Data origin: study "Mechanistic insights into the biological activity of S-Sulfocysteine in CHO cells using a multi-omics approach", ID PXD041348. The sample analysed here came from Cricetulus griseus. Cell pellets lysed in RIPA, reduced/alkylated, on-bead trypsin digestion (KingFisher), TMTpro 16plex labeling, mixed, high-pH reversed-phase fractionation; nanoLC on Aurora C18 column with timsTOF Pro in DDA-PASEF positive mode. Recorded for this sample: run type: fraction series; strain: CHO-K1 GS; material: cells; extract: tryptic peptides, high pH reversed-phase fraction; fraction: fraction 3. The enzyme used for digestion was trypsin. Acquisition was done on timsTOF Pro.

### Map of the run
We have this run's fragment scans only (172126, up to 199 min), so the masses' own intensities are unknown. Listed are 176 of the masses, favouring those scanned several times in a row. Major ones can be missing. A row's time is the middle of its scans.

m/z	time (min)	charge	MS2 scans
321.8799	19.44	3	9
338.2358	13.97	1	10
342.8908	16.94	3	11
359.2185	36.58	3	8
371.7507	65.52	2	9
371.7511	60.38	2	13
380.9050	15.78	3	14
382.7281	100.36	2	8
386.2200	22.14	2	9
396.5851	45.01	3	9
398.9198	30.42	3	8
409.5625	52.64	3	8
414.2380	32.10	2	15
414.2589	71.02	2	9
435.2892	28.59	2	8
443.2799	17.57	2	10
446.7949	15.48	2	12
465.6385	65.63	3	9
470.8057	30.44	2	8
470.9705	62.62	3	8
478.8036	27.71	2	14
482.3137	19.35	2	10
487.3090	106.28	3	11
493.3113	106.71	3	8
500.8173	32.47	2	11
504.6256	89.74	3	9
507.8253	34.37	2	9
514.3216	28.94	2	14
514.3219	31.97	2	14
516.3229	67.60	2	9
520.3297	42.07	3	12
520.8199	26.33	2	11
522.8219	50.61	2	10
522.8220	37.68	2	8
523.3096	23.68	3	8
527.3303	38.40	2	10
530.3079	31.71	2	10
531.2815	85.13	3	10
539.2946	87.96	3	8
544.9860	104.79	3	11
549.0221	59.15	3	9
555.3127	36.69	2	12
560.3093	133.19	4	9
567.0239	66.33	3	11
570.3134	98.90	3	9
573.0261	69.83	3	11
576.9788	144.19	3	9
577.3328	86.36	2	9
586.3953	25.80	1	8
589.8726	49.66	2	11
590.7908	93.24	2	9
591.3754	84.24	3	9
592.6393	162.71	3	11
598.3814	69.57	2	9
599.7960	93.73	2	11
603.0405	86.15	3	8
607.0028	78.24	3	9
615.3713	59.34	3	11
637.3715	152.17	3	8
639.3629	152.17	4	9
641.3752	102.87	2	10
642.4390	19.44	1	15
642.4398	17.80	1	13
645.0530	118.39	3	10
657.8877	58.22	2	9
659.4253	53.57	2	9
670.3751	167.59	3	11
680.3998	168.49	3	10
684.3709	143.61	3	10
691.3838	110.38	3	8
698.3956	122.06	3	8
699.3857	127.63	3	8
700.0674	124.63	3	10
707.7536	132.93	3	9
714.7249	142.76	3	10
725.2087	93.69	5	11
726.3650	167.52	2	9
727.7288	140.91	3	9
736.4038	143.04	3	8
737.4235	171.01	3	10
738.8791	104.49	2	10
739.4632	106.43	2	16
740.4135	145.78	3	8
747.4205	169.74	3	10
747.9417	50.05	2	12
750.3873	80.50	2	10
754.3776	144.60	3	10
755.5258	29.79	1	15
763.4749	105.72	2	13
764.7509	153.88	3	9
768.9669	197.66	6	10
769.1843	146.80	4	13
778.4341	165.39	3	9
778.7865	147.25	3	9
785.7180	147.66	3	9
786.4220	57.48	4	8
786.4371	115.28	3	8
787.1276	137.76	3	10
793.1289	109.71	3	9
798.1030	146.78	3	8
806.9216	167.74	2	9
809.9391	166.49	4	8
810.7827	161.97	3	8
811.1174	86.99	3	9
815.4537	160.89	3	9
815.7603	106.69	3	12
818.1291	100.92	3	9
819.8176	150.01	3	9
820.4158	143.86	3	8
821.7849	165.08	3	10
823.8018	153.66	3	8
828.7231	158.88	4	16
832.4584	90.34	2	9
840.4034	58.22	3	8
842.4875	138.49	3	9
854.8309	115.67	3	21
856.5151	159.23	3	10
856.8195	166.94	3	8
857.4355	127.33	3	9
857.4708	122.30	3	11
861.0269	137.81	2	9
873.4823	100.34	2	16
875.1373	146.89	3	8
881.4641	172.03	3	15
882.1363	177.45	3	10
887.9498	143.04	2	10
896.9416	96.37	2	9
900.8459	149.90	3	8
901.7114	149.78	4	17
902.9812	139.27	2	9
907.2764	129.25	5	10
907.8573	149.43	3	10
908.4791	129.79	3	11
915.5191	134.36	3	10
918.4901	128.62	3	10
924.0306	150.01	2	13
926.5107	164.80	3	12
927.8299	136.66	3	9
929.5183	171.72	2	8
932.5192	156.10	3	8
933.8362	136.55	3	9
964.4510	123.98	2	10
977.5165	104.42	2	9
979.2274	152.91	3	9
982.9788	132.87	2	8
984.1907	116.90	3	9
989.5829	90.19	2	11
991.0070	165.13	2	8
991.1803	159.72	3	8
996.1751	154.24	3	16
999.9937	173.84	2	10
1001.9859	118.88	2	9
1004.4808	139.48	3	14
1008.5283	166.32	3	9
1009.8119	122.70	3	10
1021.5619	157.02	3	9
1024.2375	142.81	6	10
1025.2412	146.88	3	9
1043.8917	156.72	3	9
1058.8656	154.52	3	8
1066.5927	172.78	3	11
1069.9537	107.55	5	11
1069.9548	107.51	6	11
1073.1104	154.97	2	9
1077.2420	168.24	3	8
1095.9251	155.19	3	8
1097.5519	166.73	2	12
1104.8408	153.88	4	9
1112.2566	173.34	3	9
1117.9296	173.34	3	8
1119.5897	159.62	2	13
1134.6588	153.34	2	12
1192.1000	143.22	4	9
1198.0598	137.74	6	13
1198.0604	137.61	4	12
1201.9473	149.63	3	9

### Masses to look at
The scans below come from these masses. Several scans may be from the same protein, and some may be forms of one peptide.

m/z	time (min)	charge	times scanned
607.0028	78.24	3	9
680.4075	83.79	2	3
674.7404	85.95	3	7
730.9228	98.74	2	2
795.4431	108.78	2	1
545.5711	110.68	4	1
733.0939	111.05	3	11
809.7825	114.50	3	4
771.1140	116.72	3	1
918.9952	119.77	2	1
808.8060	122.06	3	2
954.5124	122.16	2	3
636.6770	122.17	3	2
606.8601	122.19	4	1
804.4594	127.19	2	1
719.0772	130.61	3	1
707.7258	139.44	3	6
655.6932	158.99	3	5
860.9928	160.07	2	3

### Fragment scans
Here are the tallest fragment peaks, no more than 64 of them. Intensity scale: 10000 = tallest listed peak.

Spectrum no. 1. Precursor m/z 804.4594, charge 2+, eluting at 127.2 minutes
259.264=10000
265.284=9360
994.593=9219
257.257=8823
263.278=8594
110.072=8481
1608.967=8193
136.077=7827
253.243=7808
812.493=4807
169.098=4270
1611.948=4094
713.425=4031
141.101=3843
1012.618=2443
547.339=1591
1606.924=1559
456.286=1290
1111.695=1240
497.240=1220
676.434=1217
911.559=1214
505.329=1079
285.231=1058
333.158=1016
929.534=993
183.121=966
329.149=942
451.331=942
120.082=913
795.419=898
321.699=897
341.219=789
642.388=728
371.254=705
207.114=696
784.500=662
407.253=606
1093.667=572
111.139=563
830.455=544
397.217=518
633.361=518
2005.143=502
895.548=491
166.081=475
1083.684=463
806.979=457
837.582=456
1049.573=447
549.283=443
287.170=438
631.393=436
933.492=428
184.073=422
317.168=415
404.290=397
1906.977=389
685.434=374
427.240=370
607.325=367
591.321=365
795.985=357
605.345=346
Candidates:
* [+304.2071]-VTHAVVTVPAYF | 99%
Identified fragments: 110.072 Imm-H, 120.082 Imm-F, 136.077 Imm-Y, 329.149 y2, 404.290 b1, 456.286 b6++, 497.240 y4, 505.329 b2, 547.339 b8-H2O++, 631.393 b10-H2O++, 642.388 b3, 685.434 a4, 713.425 b4, 784.500 a5, 812.493 b5, 911.559 b6, 994.593 b7-H2O, 1012.618 b7, 1083.684 a8, 1093.667 b8-H2O, 1111.695 b8

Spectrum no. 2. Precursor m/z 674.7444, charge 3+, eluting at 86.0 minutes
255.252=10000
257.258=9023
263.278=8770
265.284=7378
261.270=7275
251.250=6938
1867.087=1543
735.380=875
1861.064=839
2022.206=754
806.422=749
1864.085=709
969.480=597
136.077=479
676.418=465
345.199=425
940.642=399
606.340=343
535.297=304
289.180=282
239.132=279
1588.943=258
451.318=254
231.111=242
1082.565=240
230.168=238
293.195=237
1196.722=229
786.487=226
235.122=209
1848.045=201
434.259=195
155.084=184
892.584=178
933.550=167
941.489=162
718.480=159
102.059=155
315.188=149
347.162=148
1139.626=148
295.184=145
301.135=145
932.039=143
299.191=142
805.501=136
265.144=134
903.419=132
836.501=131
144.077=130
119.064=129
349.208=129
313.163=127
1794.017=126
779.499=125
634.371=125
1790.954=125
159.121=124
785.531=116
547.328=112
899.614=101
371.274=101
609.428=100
Candidates:
* [+304.2071]-ETAEAYLGK[+304.2071]K[+304.2071] | 90%
Identified fragments: 136.077 Imm-Y, 434.259 b1, 451.318 y1, 535.297 b2, 606.340 b3, 735.380 b4, 806.422 b5, 940.642 y3, 941.489 a6, 969.480 b6, 1082.565 b7, 1588.943 y9, 2022.206 precursor

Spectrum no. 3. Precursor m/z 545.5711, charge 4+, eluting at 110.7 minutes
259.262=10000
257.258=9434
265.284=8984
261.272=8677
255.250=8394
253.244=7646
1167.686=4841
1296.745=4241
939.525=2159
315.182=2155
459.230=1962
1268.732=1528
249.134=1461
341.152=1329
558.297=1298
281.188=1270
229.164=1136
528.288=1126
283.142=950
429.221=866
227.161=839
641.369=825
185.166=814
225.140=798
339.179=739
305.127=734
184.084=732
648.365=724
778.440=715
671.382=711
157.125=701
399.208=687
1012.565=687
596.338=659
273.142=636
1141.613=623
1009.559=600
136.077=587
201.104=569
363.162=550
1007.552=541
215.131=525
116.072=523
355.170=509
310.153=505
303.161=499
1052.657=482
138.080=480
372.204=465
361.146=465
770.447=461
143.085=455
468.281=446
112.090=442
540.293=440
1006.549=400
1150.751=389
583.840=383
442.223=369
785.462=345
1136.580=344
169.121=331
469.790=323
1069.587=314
Candidates:
* [+304.2071]-K[+304.2071]SDIDEIVLVGGST[-18.0106]R | 25%
* [+304.2071]-K[+304.2071]SDIDEIVLVGGS[-18.0106]TR | 15%
Identified fragments (first sequence): 459.230 y5, 540.293 y6-H2O, 558.297 y6, 671.382 y7, 770.447 y8, 1012.565 y10, 1052.657 b4, 1167.686 b5

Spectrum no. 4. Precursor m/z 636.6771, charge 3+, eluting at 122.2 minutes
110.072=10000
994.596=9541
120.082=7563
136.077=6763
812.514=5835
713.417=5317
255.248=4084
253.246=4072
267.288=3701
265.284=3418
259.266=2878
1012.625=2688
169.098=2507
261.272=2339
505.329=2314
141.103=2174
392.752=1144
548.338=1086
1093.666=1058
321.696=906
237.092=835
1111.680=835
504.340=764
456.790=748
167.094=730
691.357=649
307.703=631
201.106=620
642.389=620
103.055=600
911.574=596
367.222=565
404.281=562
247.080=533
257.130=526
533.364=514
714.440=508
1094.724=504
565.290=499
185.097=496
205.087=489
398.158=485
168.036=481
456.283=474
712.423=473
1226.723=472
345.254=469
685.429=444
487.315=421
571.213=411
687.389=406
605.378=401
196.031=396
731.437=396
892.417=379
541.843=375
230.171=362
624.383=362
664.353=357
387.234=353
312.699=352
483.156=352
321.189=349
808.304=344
Against scan 1, the neutral mass is about 300.11 Da heavier. Recurring here: that scan's b1, b2, b3, b4, b6, b6++, b7 and b8.
Candidates:
* [+304.2071]-VTHAVVTVPAYFNDA | 99%
Identified fragments: 110.072 Imm-H, 120.082 Imm-F, 136.077 Imm-Y, 141.103 int(PA-CO), 169.098 int(PA), 312.699 b3-H2O++, 321.696 b3++, 404.281 b1, 456.283 b6++, 487.315 b2-H2O, 505.329 b2, 624.383 b3-H2O, 642.389 b3, 685.429 a4, 713.417 b4, 911.574 b6, 994.596 b7-H2O, 1012.625 b7, 1093.666 b8-H2O, 1111.680 b8

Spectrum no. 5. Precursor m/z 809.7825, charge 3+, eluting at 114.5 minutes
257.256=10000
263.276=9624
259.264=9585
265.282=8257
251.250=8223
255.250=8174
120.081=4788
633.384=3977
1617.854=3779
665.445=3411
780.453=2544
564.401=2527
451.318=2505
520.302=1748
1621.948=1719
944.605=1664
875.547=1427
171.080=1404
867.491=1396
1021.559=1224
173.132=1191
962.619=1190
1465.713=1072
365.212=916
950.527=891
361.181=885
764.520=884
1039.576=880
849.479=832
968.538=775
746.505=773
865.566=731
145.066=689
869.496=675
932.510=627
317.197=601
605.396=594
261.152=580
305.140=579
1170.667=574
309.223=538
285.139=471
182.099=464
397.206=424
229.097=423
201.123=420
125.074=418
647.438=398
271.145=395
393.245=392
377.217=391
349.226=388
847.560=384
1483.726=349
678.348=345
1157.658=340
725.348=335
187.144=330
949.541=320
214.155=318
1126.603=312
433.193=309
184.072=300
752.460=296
Candidates:
* [+304.2071]-SQIFSTASD[-18.0106]NQPTVTIK[+304.2071] | 50%
* [+304.2071]-SQIFSTASDNQPT[-18.0106]VTIK[+304.2071] | 20%
* [+304.2071]-SQIFSTAS[-18.0106]DNQPTVTIK[+304.2071] | 5%
Identified fragments (first sequence): 120.081 Imm-F, 451.318 y1, 520.302 b2, 564.401 y2, 605.396 a3, 633.384 b3, 647.438 y3-H2O, 665.445 y3, 746.505 y4-H2O, 752.460 a4, 764.520 y4, 780.453 b4, 847.560 y5-H2O, 849.479 b5-H2O, 865.566 y5, 867.491 b5, 944.605 y6-H2O, 950.527 b6-H2O, 962.619 y6, 968.538 b6, 1021.559 b7-H2O, 1039.576 b7, 1126.603 b8, 1465.713 b11

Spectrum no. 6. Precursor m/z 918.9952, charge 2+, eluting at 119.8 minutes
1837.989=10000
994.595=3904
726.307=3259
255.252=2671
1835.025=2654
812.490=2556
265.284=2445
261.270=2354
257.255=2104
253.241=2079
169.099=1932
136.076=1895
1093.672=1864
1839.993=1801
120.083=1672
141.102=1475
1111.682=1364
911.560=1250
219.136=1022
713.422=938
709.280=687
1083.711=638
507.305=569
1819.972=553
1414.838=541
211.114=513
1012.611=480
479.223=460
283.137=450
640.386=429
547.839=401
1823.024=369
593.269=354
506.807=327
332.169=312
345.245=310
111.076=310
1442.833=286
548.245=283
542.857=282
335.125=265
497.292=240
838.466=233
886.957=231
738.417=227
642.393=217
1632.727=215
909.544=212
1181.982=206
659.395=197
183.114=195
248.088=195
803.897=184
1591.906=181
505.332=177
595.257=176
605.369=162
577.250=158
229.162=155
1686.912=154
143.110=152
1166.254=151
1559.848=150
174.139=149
Compared with scan 4, this peptide measures about 71.03 Da lighter. The peaks in common include scan 4's b2, b3, b4, b6, b7 and b8.
Candidates:
* [+304.2071]-VTHAVVTVPAYFND | 99%
Identified fragments: 120.083 Imm-F, 136.076 Imm-Y, 248.088 y2, 505.332 b2, 506.807 b7++, 593.269 int(PAYFN), 640.386 b10++, 642.393 b3, 709.280 y6-NH3, 713.422 b4, 726.307 y6, 812.490 b5, 911.560 b6, 994.595 b7-H2O, 1012.611 b7, 1093.672 b8-H2O, 1111.682 b8, 1414.838 a11, 1442.833 b11, 1686.912 b13-NH3

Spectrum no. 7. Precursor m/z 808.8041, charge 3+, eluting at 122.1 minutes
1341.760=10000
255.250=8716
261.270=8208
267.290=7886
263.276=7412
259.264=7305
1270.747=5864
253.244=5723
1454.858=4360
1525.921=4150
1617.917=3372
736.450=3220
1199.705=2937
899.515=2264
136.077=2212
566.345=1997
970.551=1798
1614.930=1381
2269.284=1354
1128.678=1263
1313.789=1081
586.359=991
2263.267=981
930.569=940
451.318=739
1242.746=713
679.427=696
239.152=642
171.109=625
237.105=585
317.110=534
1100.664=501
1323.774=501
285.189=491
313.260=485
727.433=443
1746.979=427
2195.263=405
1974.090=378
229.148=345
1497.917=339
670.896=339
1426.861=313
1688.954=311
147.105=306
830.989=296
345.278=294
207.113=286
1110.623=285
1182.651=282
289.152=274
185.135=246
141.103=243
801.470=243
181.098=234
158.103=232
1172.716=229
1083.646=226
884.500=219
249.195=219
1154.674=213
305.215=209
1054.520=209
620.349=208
Candidates:
* [+304.2071]-RIINEPTAAAIAYGLDK[+304.2071] | 99%
Identified fragments: 136.077 Imm-Y, 305.215 tag ion, 451.318 y1, 566.345 y2, 679.427 y3, 736.450 y4, 899.515 y5, 930.569 b5, 970.551 y6, 1083.646 y7, 1128.678 b7, 1154.674 y8, 1199.705 b8, 1242.746 a9, 1270.747 b9, 1313.789 a10, 1323.774 b10-H2O, 1341.760 b10, 1426.861 a11, 1454.858 b11, 1525.921 b12, 1688.954 b13, 1974.090 b16

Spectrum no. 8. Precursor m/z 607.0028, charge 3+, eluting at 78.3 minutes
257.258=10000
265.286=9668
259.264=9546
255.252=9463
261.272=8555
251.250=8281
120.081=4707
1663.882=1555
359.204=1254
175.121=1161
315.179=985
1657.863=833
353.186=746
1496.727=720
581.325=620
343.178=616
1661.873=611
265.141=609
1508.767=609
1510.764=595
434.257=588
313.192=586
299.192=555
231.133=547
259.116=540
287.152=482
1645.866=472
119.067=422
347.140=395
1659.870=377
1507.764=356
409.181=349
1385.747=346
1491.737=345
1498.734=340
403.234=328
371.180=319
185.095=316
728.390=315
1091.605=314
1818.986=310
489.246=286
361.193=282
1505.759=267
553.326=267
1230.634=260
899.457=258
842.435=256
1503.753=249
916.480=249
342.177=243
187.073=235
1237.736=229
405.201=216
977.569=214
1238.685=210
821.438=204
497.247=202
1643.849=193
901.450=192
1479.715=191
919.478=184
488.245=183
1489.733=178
Candidates:
* [+304.2071]-EFFNGK[+304.2071]EPSR | 90%
Identified fragments: 120.081 Imm-F, 175.121 y1, 342.177 y3-NH3, 359.204 y3, 434.257 b1, 488.245 y4, 553.326 a2, 581.325 b2, 728.390 b3, 842.435 b4, 899.457 b5, 977.569 y6, 1091.605 y7, 1238.685 y8, 1385.747 y9, 1818.986 precursor

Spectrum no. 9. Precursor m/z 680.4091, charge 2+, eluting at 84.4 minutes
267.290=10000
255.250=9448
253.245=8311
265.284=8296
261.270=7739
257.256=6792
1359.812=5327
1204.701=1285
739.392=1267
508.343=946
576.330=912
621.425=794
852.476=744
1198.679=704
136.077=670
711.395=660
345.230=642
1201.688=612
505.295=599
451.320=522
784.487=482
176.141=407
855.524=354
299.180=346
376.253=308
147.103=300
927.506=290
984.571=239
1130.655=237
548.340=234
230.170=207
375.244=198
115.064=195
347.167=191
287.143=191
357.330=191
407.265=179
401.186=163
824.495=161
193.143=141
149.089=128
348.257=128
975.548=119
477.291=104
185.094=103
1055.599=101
Candidates:
* [+304.2071]-AEAYLGK[+304.2071] | 90%
Identified fragments: 136.077 Imm-Y, 348.257 a1, 376.253 b1, 451.320 y1, 477.291 a2, 505.295 b2, 508.343 y2, 548.340 a3, 576.330 b3, 621.425 y3, 711.395 a4, 739.392 b4, 784.487 y4, 852.476 b5, 855.524 y5, 984.571 y6, 1359.812 precursor

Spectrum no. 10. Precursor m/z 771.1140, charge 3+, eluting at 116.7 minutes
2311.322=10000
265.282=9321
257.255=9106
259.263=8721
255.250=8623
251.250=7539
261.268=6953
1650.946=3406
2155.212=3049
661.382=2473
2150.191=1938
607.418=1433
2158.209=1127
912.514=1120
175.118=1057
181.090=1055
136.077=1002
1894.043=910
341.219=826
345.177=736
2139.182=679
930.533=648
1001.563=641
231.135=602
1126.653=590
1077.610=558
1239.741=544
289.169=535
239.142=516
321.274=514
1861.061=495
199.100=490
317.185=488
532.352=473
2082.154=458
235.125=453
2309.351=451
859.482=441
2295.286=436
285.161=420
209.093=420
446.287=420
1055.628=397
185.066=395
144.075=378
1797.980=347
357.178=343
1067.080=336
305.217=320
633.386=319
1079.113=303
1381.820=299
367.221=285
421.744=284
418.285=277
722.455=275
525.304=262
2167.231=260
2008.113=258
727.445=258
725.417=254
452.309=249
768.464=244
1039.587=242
Candidates:
* [+304.2071]-INEPTAAAIAYGLDK[+304.2071]R | 99%
Identified fragments: 136.077 Imm-Y, 175.118 y1, 305.217 tag ion, 532.352 b2, 607.418 y2, 633.386 a3, 661.382 b3, 722.455 y3, 859.482 b5, 912.514 b6-H2O, 930.533 b6, 1001.563 b7, 1055.628 y6, 1126.653 y7, 1239.741 y8, 1381.820 y10, 1650.946 y13, 1894.043 y15, 2311.322 precursor

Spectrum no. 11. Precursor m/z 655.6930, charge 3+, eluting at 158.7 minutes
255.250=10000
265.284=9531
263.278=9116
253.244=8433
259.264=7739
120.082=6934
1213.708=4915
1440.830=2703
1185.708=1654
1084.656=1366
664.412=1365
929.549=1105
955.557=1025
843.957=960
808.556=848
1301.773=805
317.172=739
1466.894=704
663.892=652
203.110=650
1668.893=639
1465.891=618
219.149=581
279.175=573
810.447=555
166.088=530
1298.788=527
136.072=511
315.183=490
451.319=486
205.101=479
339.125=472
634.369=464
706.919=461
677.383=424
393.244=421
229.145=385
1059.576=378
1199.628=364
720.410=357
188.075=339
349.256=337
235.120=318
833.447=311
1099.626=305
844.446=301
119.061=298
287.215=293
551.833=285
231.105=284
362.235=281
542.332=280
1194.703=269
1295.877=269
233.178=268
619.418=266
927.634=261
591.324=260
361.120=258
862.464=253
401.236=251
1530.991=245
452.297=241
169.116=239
Candidates:
* [+304.2071]-AK[+304.2071]FEELNMDLF | 99%
Identified fragments: 120.082 Imm-F, 166.088 y1, 279.175 y2, 361.120 int(NMD), 663.892 b6++, 808.556 b2, 843.957 b9++, 927.634 a3, 1084.656 b4, 1185.708 a5, 1213.708 b5, 1440.830 b7, 1668.893 b9-H2O

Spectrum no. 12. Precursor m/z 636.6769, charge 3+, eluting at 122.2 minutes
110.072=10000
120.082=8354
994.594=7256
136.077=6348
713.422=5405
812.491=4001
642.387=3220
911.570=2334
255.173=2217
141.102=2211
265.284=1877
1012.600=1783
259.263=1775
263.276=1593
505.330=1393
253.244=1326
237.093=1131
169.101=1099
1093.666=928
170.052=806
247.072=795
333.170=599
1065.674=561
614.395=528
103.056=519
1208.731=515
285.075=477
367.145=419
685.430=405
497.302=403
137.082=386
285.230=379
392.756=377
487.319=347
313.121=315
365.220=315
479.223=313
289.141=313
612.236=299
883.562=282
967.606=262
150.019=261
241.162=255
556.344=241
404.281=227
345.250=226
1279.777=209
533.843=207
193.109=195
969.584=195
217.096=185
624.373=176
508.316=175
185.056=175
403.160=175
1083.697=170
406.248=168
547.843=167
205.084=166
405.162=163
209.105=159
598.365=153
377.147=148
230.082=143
Same precursor as scan 4 and at about the same time. The peaks in common include that scan's b1, b2, b3, b4 and b6.
Candidates:
* [+304.2071]-VTHAVVTVPAYFNDA | 99%
Identified fragments: 110.072 Imm-H, 120.082 Imm-F, 136.077 Imm-Y, 137.082 Imm-Y M+1, 205.084 y2, 209.105 int(HA), 377.147 int(FND), 404.281 b1, 487.319 b2-H2O, 505.330 b2, 556.344 b8++, 612.236 y5-NH3, 614.395 a3, 624.373 b3-H2O, 642.387 b3, 685.430 a4, 713.422 b4, 812.491 b5, 883.562 a6, 911.570 b6, 994.594 b7-H2O, 1012.600 b7, 1093.666 b8-H2O, 1208.731 b9, 1279.777 b10

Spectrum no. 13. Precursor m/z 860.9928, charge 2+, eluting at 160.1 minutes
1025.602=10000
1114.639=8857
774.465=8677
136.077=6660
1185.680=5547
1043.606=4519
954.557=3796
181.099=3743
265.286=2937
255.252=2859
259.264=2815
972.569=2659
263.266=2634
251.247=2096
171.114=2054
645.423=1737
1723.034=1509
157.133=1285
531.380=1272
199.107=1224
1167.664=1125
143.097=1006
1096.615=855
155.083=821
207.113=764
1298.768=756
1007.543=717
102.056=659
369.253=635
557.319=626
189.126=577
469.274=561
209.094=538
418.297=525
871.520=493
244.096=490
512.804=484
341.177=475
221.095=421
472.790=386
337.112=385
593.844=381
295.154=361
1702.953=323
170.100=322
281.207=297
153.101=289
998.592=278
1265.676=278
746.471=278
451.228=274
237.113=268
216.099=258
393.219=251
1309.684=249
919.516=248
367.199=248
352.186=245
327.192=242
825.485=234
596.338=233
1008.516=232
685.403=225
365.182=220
Candidates:
* [+304.2071]-IINEPTAAAIAYGL | 99%
Identified fragments: 102.056 Imm-E, 136.077 Imm-Y, 171.114 y2-H2O, 189.126 y2, 199.107 int(PT), 352.186 y3, 418.297 b1, 531.380 b2, 645.423 b3, 746.471 a4, 774.465 b4, 871.520 b5, 954.557 b6-H2O, 972.569 b6, 1025.602 b7-H2O, 1043.606 b7, 1114.639 b8, 1167.664 b9-H2O, 1185.680 b9, 1298.768 b10

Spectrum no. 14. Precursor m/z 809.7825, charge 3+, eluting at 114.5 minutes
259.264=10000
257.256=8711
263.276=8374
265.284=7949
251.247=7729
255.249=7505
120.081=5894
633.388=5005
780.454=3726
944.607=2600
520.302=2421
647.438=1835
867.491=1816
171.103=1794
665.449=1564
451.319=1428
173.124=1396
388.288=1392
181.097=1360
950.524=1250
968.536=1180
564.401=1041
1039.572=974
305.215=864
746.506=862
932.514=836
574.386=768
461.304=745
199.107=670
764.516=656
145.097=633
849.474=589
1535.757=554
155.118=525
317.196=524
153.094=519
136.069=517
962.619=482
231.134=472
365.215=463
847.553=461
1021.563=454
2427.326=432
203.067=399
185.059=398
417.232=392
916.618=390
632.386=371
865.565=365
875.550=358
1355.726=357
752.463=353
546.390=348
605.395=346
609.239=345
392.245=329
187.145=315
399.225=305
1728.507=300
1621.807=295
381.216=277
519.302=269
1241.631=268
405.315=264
Candidates: not identified

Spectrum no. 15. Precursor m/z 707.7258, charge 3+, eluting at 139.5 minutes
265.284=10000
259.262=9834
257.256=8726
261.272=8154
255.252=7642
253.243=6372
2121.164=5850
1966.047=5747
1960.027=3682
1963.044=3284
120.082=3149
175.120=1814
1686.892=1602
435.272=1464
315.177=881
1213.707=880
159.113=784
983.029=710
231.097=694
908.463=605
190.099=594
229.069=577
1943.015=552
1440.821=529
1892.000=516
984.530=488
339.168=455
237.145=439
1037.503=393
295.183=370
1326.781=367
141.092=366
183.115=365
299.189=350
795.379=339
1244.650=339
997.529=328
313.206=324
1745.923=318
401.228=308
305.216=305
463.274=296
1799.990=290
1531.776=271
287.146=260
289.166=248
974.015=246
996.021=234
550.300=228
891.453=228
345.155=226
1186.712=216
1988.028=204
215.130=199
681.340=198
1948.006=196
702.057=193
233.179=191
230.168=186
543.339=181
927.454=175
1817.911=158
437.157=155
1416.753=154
Against scan 11, the neutral mass is about 156.10 Da heavier. Shared peaks include that scan's b5 and b7. Moved by the same mass: that scan's y2 to 435.272 (y3 here).
Candidates:
* [+304.2071]-AK[+304.2071]FEELNMDLFR | 90%
Identified fragments: 120.082 Imm-F, 175.120 y1, 305.216 tag ion, 435.272 y3, 550.300 y4, 681.340 y5, 702.057 precursor-NH3+++, 795.379 y6, 891.453 y7-NH3, 908.463 y7, 974.015 b11++, 1037.503 y8, 1213.707 b5, 1326.781 b6, 1440.821 b7, 1686.892 b9, 1745.923 y11, 1799.990 b10, 2121.164 precursor

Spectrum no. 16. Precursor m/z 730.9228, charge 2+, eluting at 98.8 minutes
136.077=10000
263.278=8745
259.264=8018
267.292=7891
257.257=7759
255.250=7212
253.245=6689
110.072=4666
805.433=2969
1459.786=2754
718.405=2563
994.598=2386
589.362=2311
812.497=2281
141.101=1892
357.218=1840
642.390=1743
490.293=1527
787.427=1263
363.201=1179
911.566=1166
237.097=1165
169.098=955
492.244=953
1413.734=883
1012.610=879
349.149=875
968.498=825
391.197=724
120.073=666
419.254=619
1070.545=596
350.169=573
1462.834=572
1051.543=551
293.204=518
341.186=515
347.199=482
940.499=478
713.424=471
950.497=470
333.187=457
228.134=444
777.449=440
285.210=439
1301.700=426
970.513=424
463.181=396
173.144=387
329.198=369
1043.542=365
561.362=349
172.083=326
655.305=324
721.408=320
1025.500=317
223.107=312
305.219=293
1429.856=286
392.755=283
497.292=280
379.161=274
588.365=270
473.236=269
Against scan 1, this peptide measures about 147.07 Da lighter. Recurring here: scan 1's b3, b4, b5, b6 and b7. Shifted by that mass: that scan's y4 to 350.169 (y3 here).
Candidates:
* [+304.2071]-VTHAVVTVPAY | 55%
Identified fragments: 110.072 Imm-H, 136.077 Imm-Y, 350.169 y3, 642.390 b3, 713.424 b4, 812.497 b5, 911.566 b6, 994.598 b7-H2O, 1012.610 b7

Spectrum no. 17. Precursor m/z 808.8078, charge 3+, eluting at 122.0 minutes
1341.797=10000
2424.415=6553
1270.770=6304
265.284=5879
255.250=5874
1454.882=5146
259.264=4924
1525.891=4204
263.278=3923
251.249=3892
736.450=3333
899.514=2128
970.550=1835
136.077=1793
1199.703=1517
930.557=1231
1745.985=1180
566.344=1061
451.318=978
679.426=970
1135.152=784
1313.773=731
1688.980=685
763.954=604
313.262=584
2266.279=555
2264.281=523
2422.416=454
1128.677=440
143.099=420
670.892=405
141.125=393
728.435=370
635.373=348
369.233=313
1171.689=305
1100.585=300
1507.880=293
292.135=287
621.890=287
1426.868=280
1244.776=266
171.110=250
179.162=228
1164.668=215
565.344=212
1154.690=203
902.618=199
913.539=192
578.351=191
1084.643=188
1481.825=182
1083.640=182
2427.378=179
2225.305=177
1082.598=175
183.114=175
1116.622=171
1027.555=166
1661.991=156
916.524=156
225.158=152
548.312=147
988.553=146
Same precursor as scan 7 and at about the same time. Recurring here: that scan's y1, y2, y3, y4, y5, y6, y7 and y8.
Candidates:
* [+304.2071]-RIINEPTAAAIAYGLDK[+304.2071] | 99%
Identified fragments: 136.077 Imm-Y, 451.318 y1, 566.344 y2, 679.426 y3, 736.450 y4, 899.514 y5, 913.539 b5-NH3, 930.557 b5, 970.550 y6, 1083.640 y7, 1084.643 y7 M+1, 1128.677 b7, 1154.690 y8, 1199.703 b8, 1341.797 b10, 1426.868 a11, 1454.882 b11, 1507.880 b12-H2O, 1525.891 b12, 1688.980 b13, 1745.985 b14, 2424.415 precursor

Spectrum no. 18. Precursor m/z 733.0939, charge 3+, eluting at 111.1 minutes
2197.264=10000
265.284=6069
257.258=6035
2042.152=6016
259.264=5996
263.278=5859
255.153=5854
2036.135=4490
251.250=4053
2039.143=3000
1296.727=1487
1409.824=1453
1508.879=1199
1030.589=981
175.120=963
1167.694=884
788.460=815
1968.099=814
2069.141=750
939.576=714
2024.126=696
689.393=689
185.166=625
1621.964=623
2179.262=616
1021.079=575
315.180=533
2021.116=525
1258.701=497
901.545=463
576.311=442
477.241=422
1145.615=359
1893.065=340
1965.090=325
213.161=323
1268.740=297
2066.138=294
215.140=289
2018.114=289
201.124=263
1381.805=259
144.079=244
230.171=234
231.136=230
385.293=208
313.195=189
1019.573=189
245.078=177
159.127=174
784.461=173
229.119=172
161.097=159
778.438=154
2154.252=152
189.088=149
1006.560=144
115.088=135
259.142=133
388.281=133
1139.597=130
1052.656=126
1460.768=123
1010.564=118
Candidates:
* [+304.2071]-K[+304.2071]SDIDEIVLVGGSTR | 99%
Identified fragments: 175.120 y1, 259.142 y2-NH3, 477.241 y5, 576.311 y6, 689.393 y7, 788.460 y8, 901.545 y9, 939.576 b3, 1030.589 y10, 1052.656 b4, 1145.615 y11, 1167.694 b5, 1258.701 y12, 1268.740 a6, 1296.727 b6, 1409.824 b7, 1460.768 y14, 1508.879 b8, 1621.964 b9, 2197.264 precursor

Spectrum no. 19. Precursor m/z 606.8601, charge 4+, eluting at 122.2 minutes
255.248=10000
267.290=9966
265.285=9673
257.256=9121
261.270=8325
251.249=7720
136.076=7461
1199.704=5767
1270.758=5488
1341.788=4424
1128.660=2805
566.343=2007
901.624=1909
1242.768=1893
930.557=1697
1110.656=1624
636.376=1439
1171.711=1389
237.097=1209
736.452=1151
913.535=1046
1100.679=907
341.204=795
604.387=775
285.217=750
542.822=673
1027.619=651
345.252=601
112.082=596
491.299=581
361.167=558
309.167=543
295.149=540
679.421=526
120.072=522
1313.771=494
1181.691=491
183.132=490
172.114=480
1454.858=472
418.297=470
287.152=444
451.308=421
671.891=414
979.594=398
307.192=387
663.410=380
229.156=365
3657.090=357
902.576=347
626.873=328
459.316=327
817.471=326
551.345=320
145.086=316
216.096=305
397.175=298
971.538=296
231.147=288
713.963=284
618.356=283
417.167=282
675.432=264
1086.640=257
Same neutral mass as scan 17, in a different charge state and at about the same time. Shared peaks include scan 17's b5, b7, b8, b10, b11, y2, y3 and y4.
Candidates:
* [+304.2071]-RIINEPTAAAIAYGLDK[+304.2071] | 99%
Identified fragments: 136.076 Imm-Y, 566.343 y2, 626.873 b9-H2O++, 679.421 y3, 736.452 y4, 902.576 a5, 913.535 b5-NH3, 930.557 b5, 1027.619 b6, 1110.656 b7-H2O, 1128.660 b7, 1171.711 a8, 1181.691 b8-H2O, 1199.704 b8, 1270.758 b9, 1341.788 b10, 1454.858 b11

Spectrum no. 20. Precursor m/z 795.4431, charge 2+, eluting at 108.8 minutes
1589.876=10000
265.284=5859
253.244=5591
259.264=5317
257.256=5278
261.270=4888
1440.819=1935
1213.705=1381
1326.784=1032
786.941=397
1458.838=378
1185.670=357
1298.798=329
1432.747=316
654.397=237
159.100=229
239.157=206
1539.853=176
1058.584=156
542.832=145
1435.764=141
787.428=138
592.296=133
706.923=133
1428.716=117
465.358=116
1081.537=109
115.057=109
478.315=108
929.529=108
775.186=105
Relative to scan 15, the neutral mass is about 531.28 Da lighter. Recurring here: scan 15's b5, b6 and b7.
Candidates:
* [+304.2071]-AK[+304.2071]FEELNM | 75%
Identified fragments: 542.832 b4++, 786.941 precursor-NH3++, 1213.705 b5, 1298.798 a6, 1326.784 b6, 1440.819 b7, 1589.876 precursor

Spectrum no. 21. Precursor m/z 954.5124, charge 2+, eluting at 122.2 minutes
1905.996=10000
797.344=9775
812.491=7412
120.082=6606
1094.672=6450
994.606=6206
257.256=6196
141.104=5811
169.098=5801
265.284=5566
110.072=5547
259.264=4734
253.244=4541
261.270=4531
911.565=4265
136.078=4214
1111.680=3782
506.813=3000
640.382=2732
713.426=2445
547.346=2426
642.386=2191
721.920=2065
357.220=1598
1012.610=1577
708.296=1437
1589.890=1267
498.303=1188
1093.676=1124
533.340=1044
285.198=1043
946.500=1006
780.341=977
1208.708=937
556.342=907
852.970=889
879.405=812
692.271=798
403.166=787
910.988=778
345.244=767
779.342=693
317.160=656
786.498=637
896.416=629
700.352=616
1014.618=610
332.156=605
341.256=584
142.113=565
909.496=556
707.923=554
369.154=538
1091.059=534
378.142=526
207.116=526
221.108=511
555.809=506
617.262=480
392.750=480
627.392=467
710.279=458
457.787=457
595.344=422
The same neutral mass as scan 4, in a different charge state and at about the same time. The peaks in common include scan 4's b3, b4, b6, b7 and b8.
Candidates:
* [+304.2071]-VTHAVVTVPAYFNDA | 99%
Identified fragments: 110.072 Imm-H, 120.082 Imm-F, 136.078 Imm-Y, 169.098 int(PA), 506.813 b7++, 547.346 b8-H2O++, 556.342 b8++, 640.382 b10++, 642.386 b3, 708.296 int(PAYFND), 713.426 b4, 721.920 b11++, 779.342 y7-H2O, 797.344 y7, 812.491 b5, 896.416 y8, 911.565 b6, 994.606 b7-H2O, 1012.610 b7, 1093.676 b8-H2O, 1111.680 b8, 1589.890 b12

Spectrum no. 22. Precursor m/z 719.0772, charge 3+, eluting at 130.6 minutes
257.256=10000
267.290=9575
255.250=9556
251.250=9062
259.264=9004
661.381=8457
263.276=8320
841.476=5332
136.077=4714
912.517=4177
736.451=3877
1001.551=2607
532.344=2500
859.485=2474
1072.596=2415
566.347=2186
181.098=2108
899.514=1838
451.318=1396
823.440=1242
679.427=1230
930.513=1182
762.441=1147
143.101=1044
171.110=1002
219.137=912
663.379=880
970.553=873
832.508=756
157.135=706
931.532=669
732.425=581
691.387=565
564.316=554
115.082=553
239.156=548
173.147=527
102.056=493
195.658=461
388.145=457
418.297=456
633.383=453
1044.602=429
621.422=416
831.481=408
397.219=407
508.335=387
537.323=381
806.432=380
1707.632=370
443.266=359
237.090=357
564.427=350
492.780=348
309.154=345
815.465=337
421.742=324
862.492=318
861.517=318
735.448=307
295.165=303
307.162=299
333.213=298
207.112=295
Against scan 10, the neutral mass is about 156.11 Da lighter. Shared peaks include that scan's b2, b3, b5, b6 and b7. Moved by the same mass: scan 10's y2 to 451.318 (y1 here), y3 to 566.347 (y2 here), y6 to 899.514 (y5 here), y7 to 970.553 (y6 here).
Candidates:
* [+304.2071]-INEPTAAAIAYGLDK[+304.2071] | 70%
* [+304.2071]-INEPTAAALAYGLDK[+304.2071] | 25%
Identified fragments (first sequence): 102.056 Imm-E, 136.077 Imm-Y, 418.297 b1, 451.318 y1, 532.344 b2, 566.347 y2, 633.383 a3, 661.381 b3, 679.427 y3, 736.451 y4, 841.476 b5-H2O, 859.485 b5, 899.514 y5, 912.517 b6-H2O, 930.513 b6, 970.553 y6, 1001.551 b7, 1044.602 a8, 1072.596 b8

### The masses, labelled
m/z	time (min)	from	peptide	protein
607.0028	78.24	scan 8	[+304.2071]-EFFNGK[+304.2071]EPSR	HSPA5
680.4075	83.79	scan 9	[+304.2071]-AEAYLGK[+304.2071]	HSPA5 (or a close relative)
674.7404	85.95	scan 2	[+304.2071]-ETAEAYLGK[+304.2071]K[+304.2071]	HSPA5
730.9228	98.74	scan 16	[+304.2071]-VTHAVVTVPAY (uncertain)	HSPA5, if the peptide is right
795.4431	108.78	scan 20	[+304.2071]-AK[+304.2071]FEELNM (uncertain)	HSPA5, if the peptide is right
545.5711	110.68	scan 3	[+304.2071]-K[+304.2071]SDIDEIVLVGGST[-18.0106]R (only a guess)	HSPA5, if the peptide is right
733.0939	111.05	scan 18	[+304.2071]-K[+304.2071]SDIDEIVLVGGSTR	HSPA5
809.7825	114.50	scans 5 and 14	[+304.2071]-SQIFSTASD[-18.0106]NQPTVTIK[+304.2071] (uncertain)	HSPA5, if the peptide is right
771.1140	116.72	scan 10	[+304.2071]-INEPTAAAIAYGLDK[+304.2071]R	HSPA5
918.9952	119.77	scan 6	[+304.2071]-VTHAVVTVPAYFND	HSPA5
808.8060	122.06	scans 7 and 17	[+304.2071]-RIINEPTAAAIAYGLDK[+304.2071]	HSPA5 (or a close relative)
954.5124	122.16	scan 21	[+304.2071]-VTHAVVTVPAYFNDA	HSPA5
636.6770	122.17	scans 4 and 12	[+304.2071]-VTHAVVTVPAYFNDA	HSPA5
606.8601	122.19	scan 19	[+304.2071]-RIINEPTAAAIAYGLDK[+304.2071]	HSPA5 (or a close relative)
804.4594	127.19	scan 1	[+304.2071]-VTHAVVTVPAYF	HSPA5
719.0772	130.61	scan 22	[+304.2071]-INEPTAAAIAYGLDK[+304.2071] (I or L uncertain)	HSPA5 (or a close relative)
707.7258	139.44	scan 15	[+304.2071]-AK[+304.2071]FEELNMDLFR	HSPA5
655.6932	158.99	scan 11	[+304.2071]-AK[+304.2071]FEELNMDLF	HSPA5
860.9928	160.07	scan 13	[+304.2071]-IINEPTAAAIAYGL	HSPA5 (or a close relative)

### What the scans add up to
- Scans 1, 2, 4, 6, 7, 8, 9, 10, 11, 12, 13, 15, 17, 18, 19, 21 and 22: 13 peptides of Endoplasmic reticulum chaperone BiP (HSPA5, G3I8R9). These scans cover residues 155-179, 197-214, 325-336, 353-367 and 377-386 of its 654 residues. 4 of the peptides could also come from a close relative. Scans 3, 5, 16 and 20 may belong here too.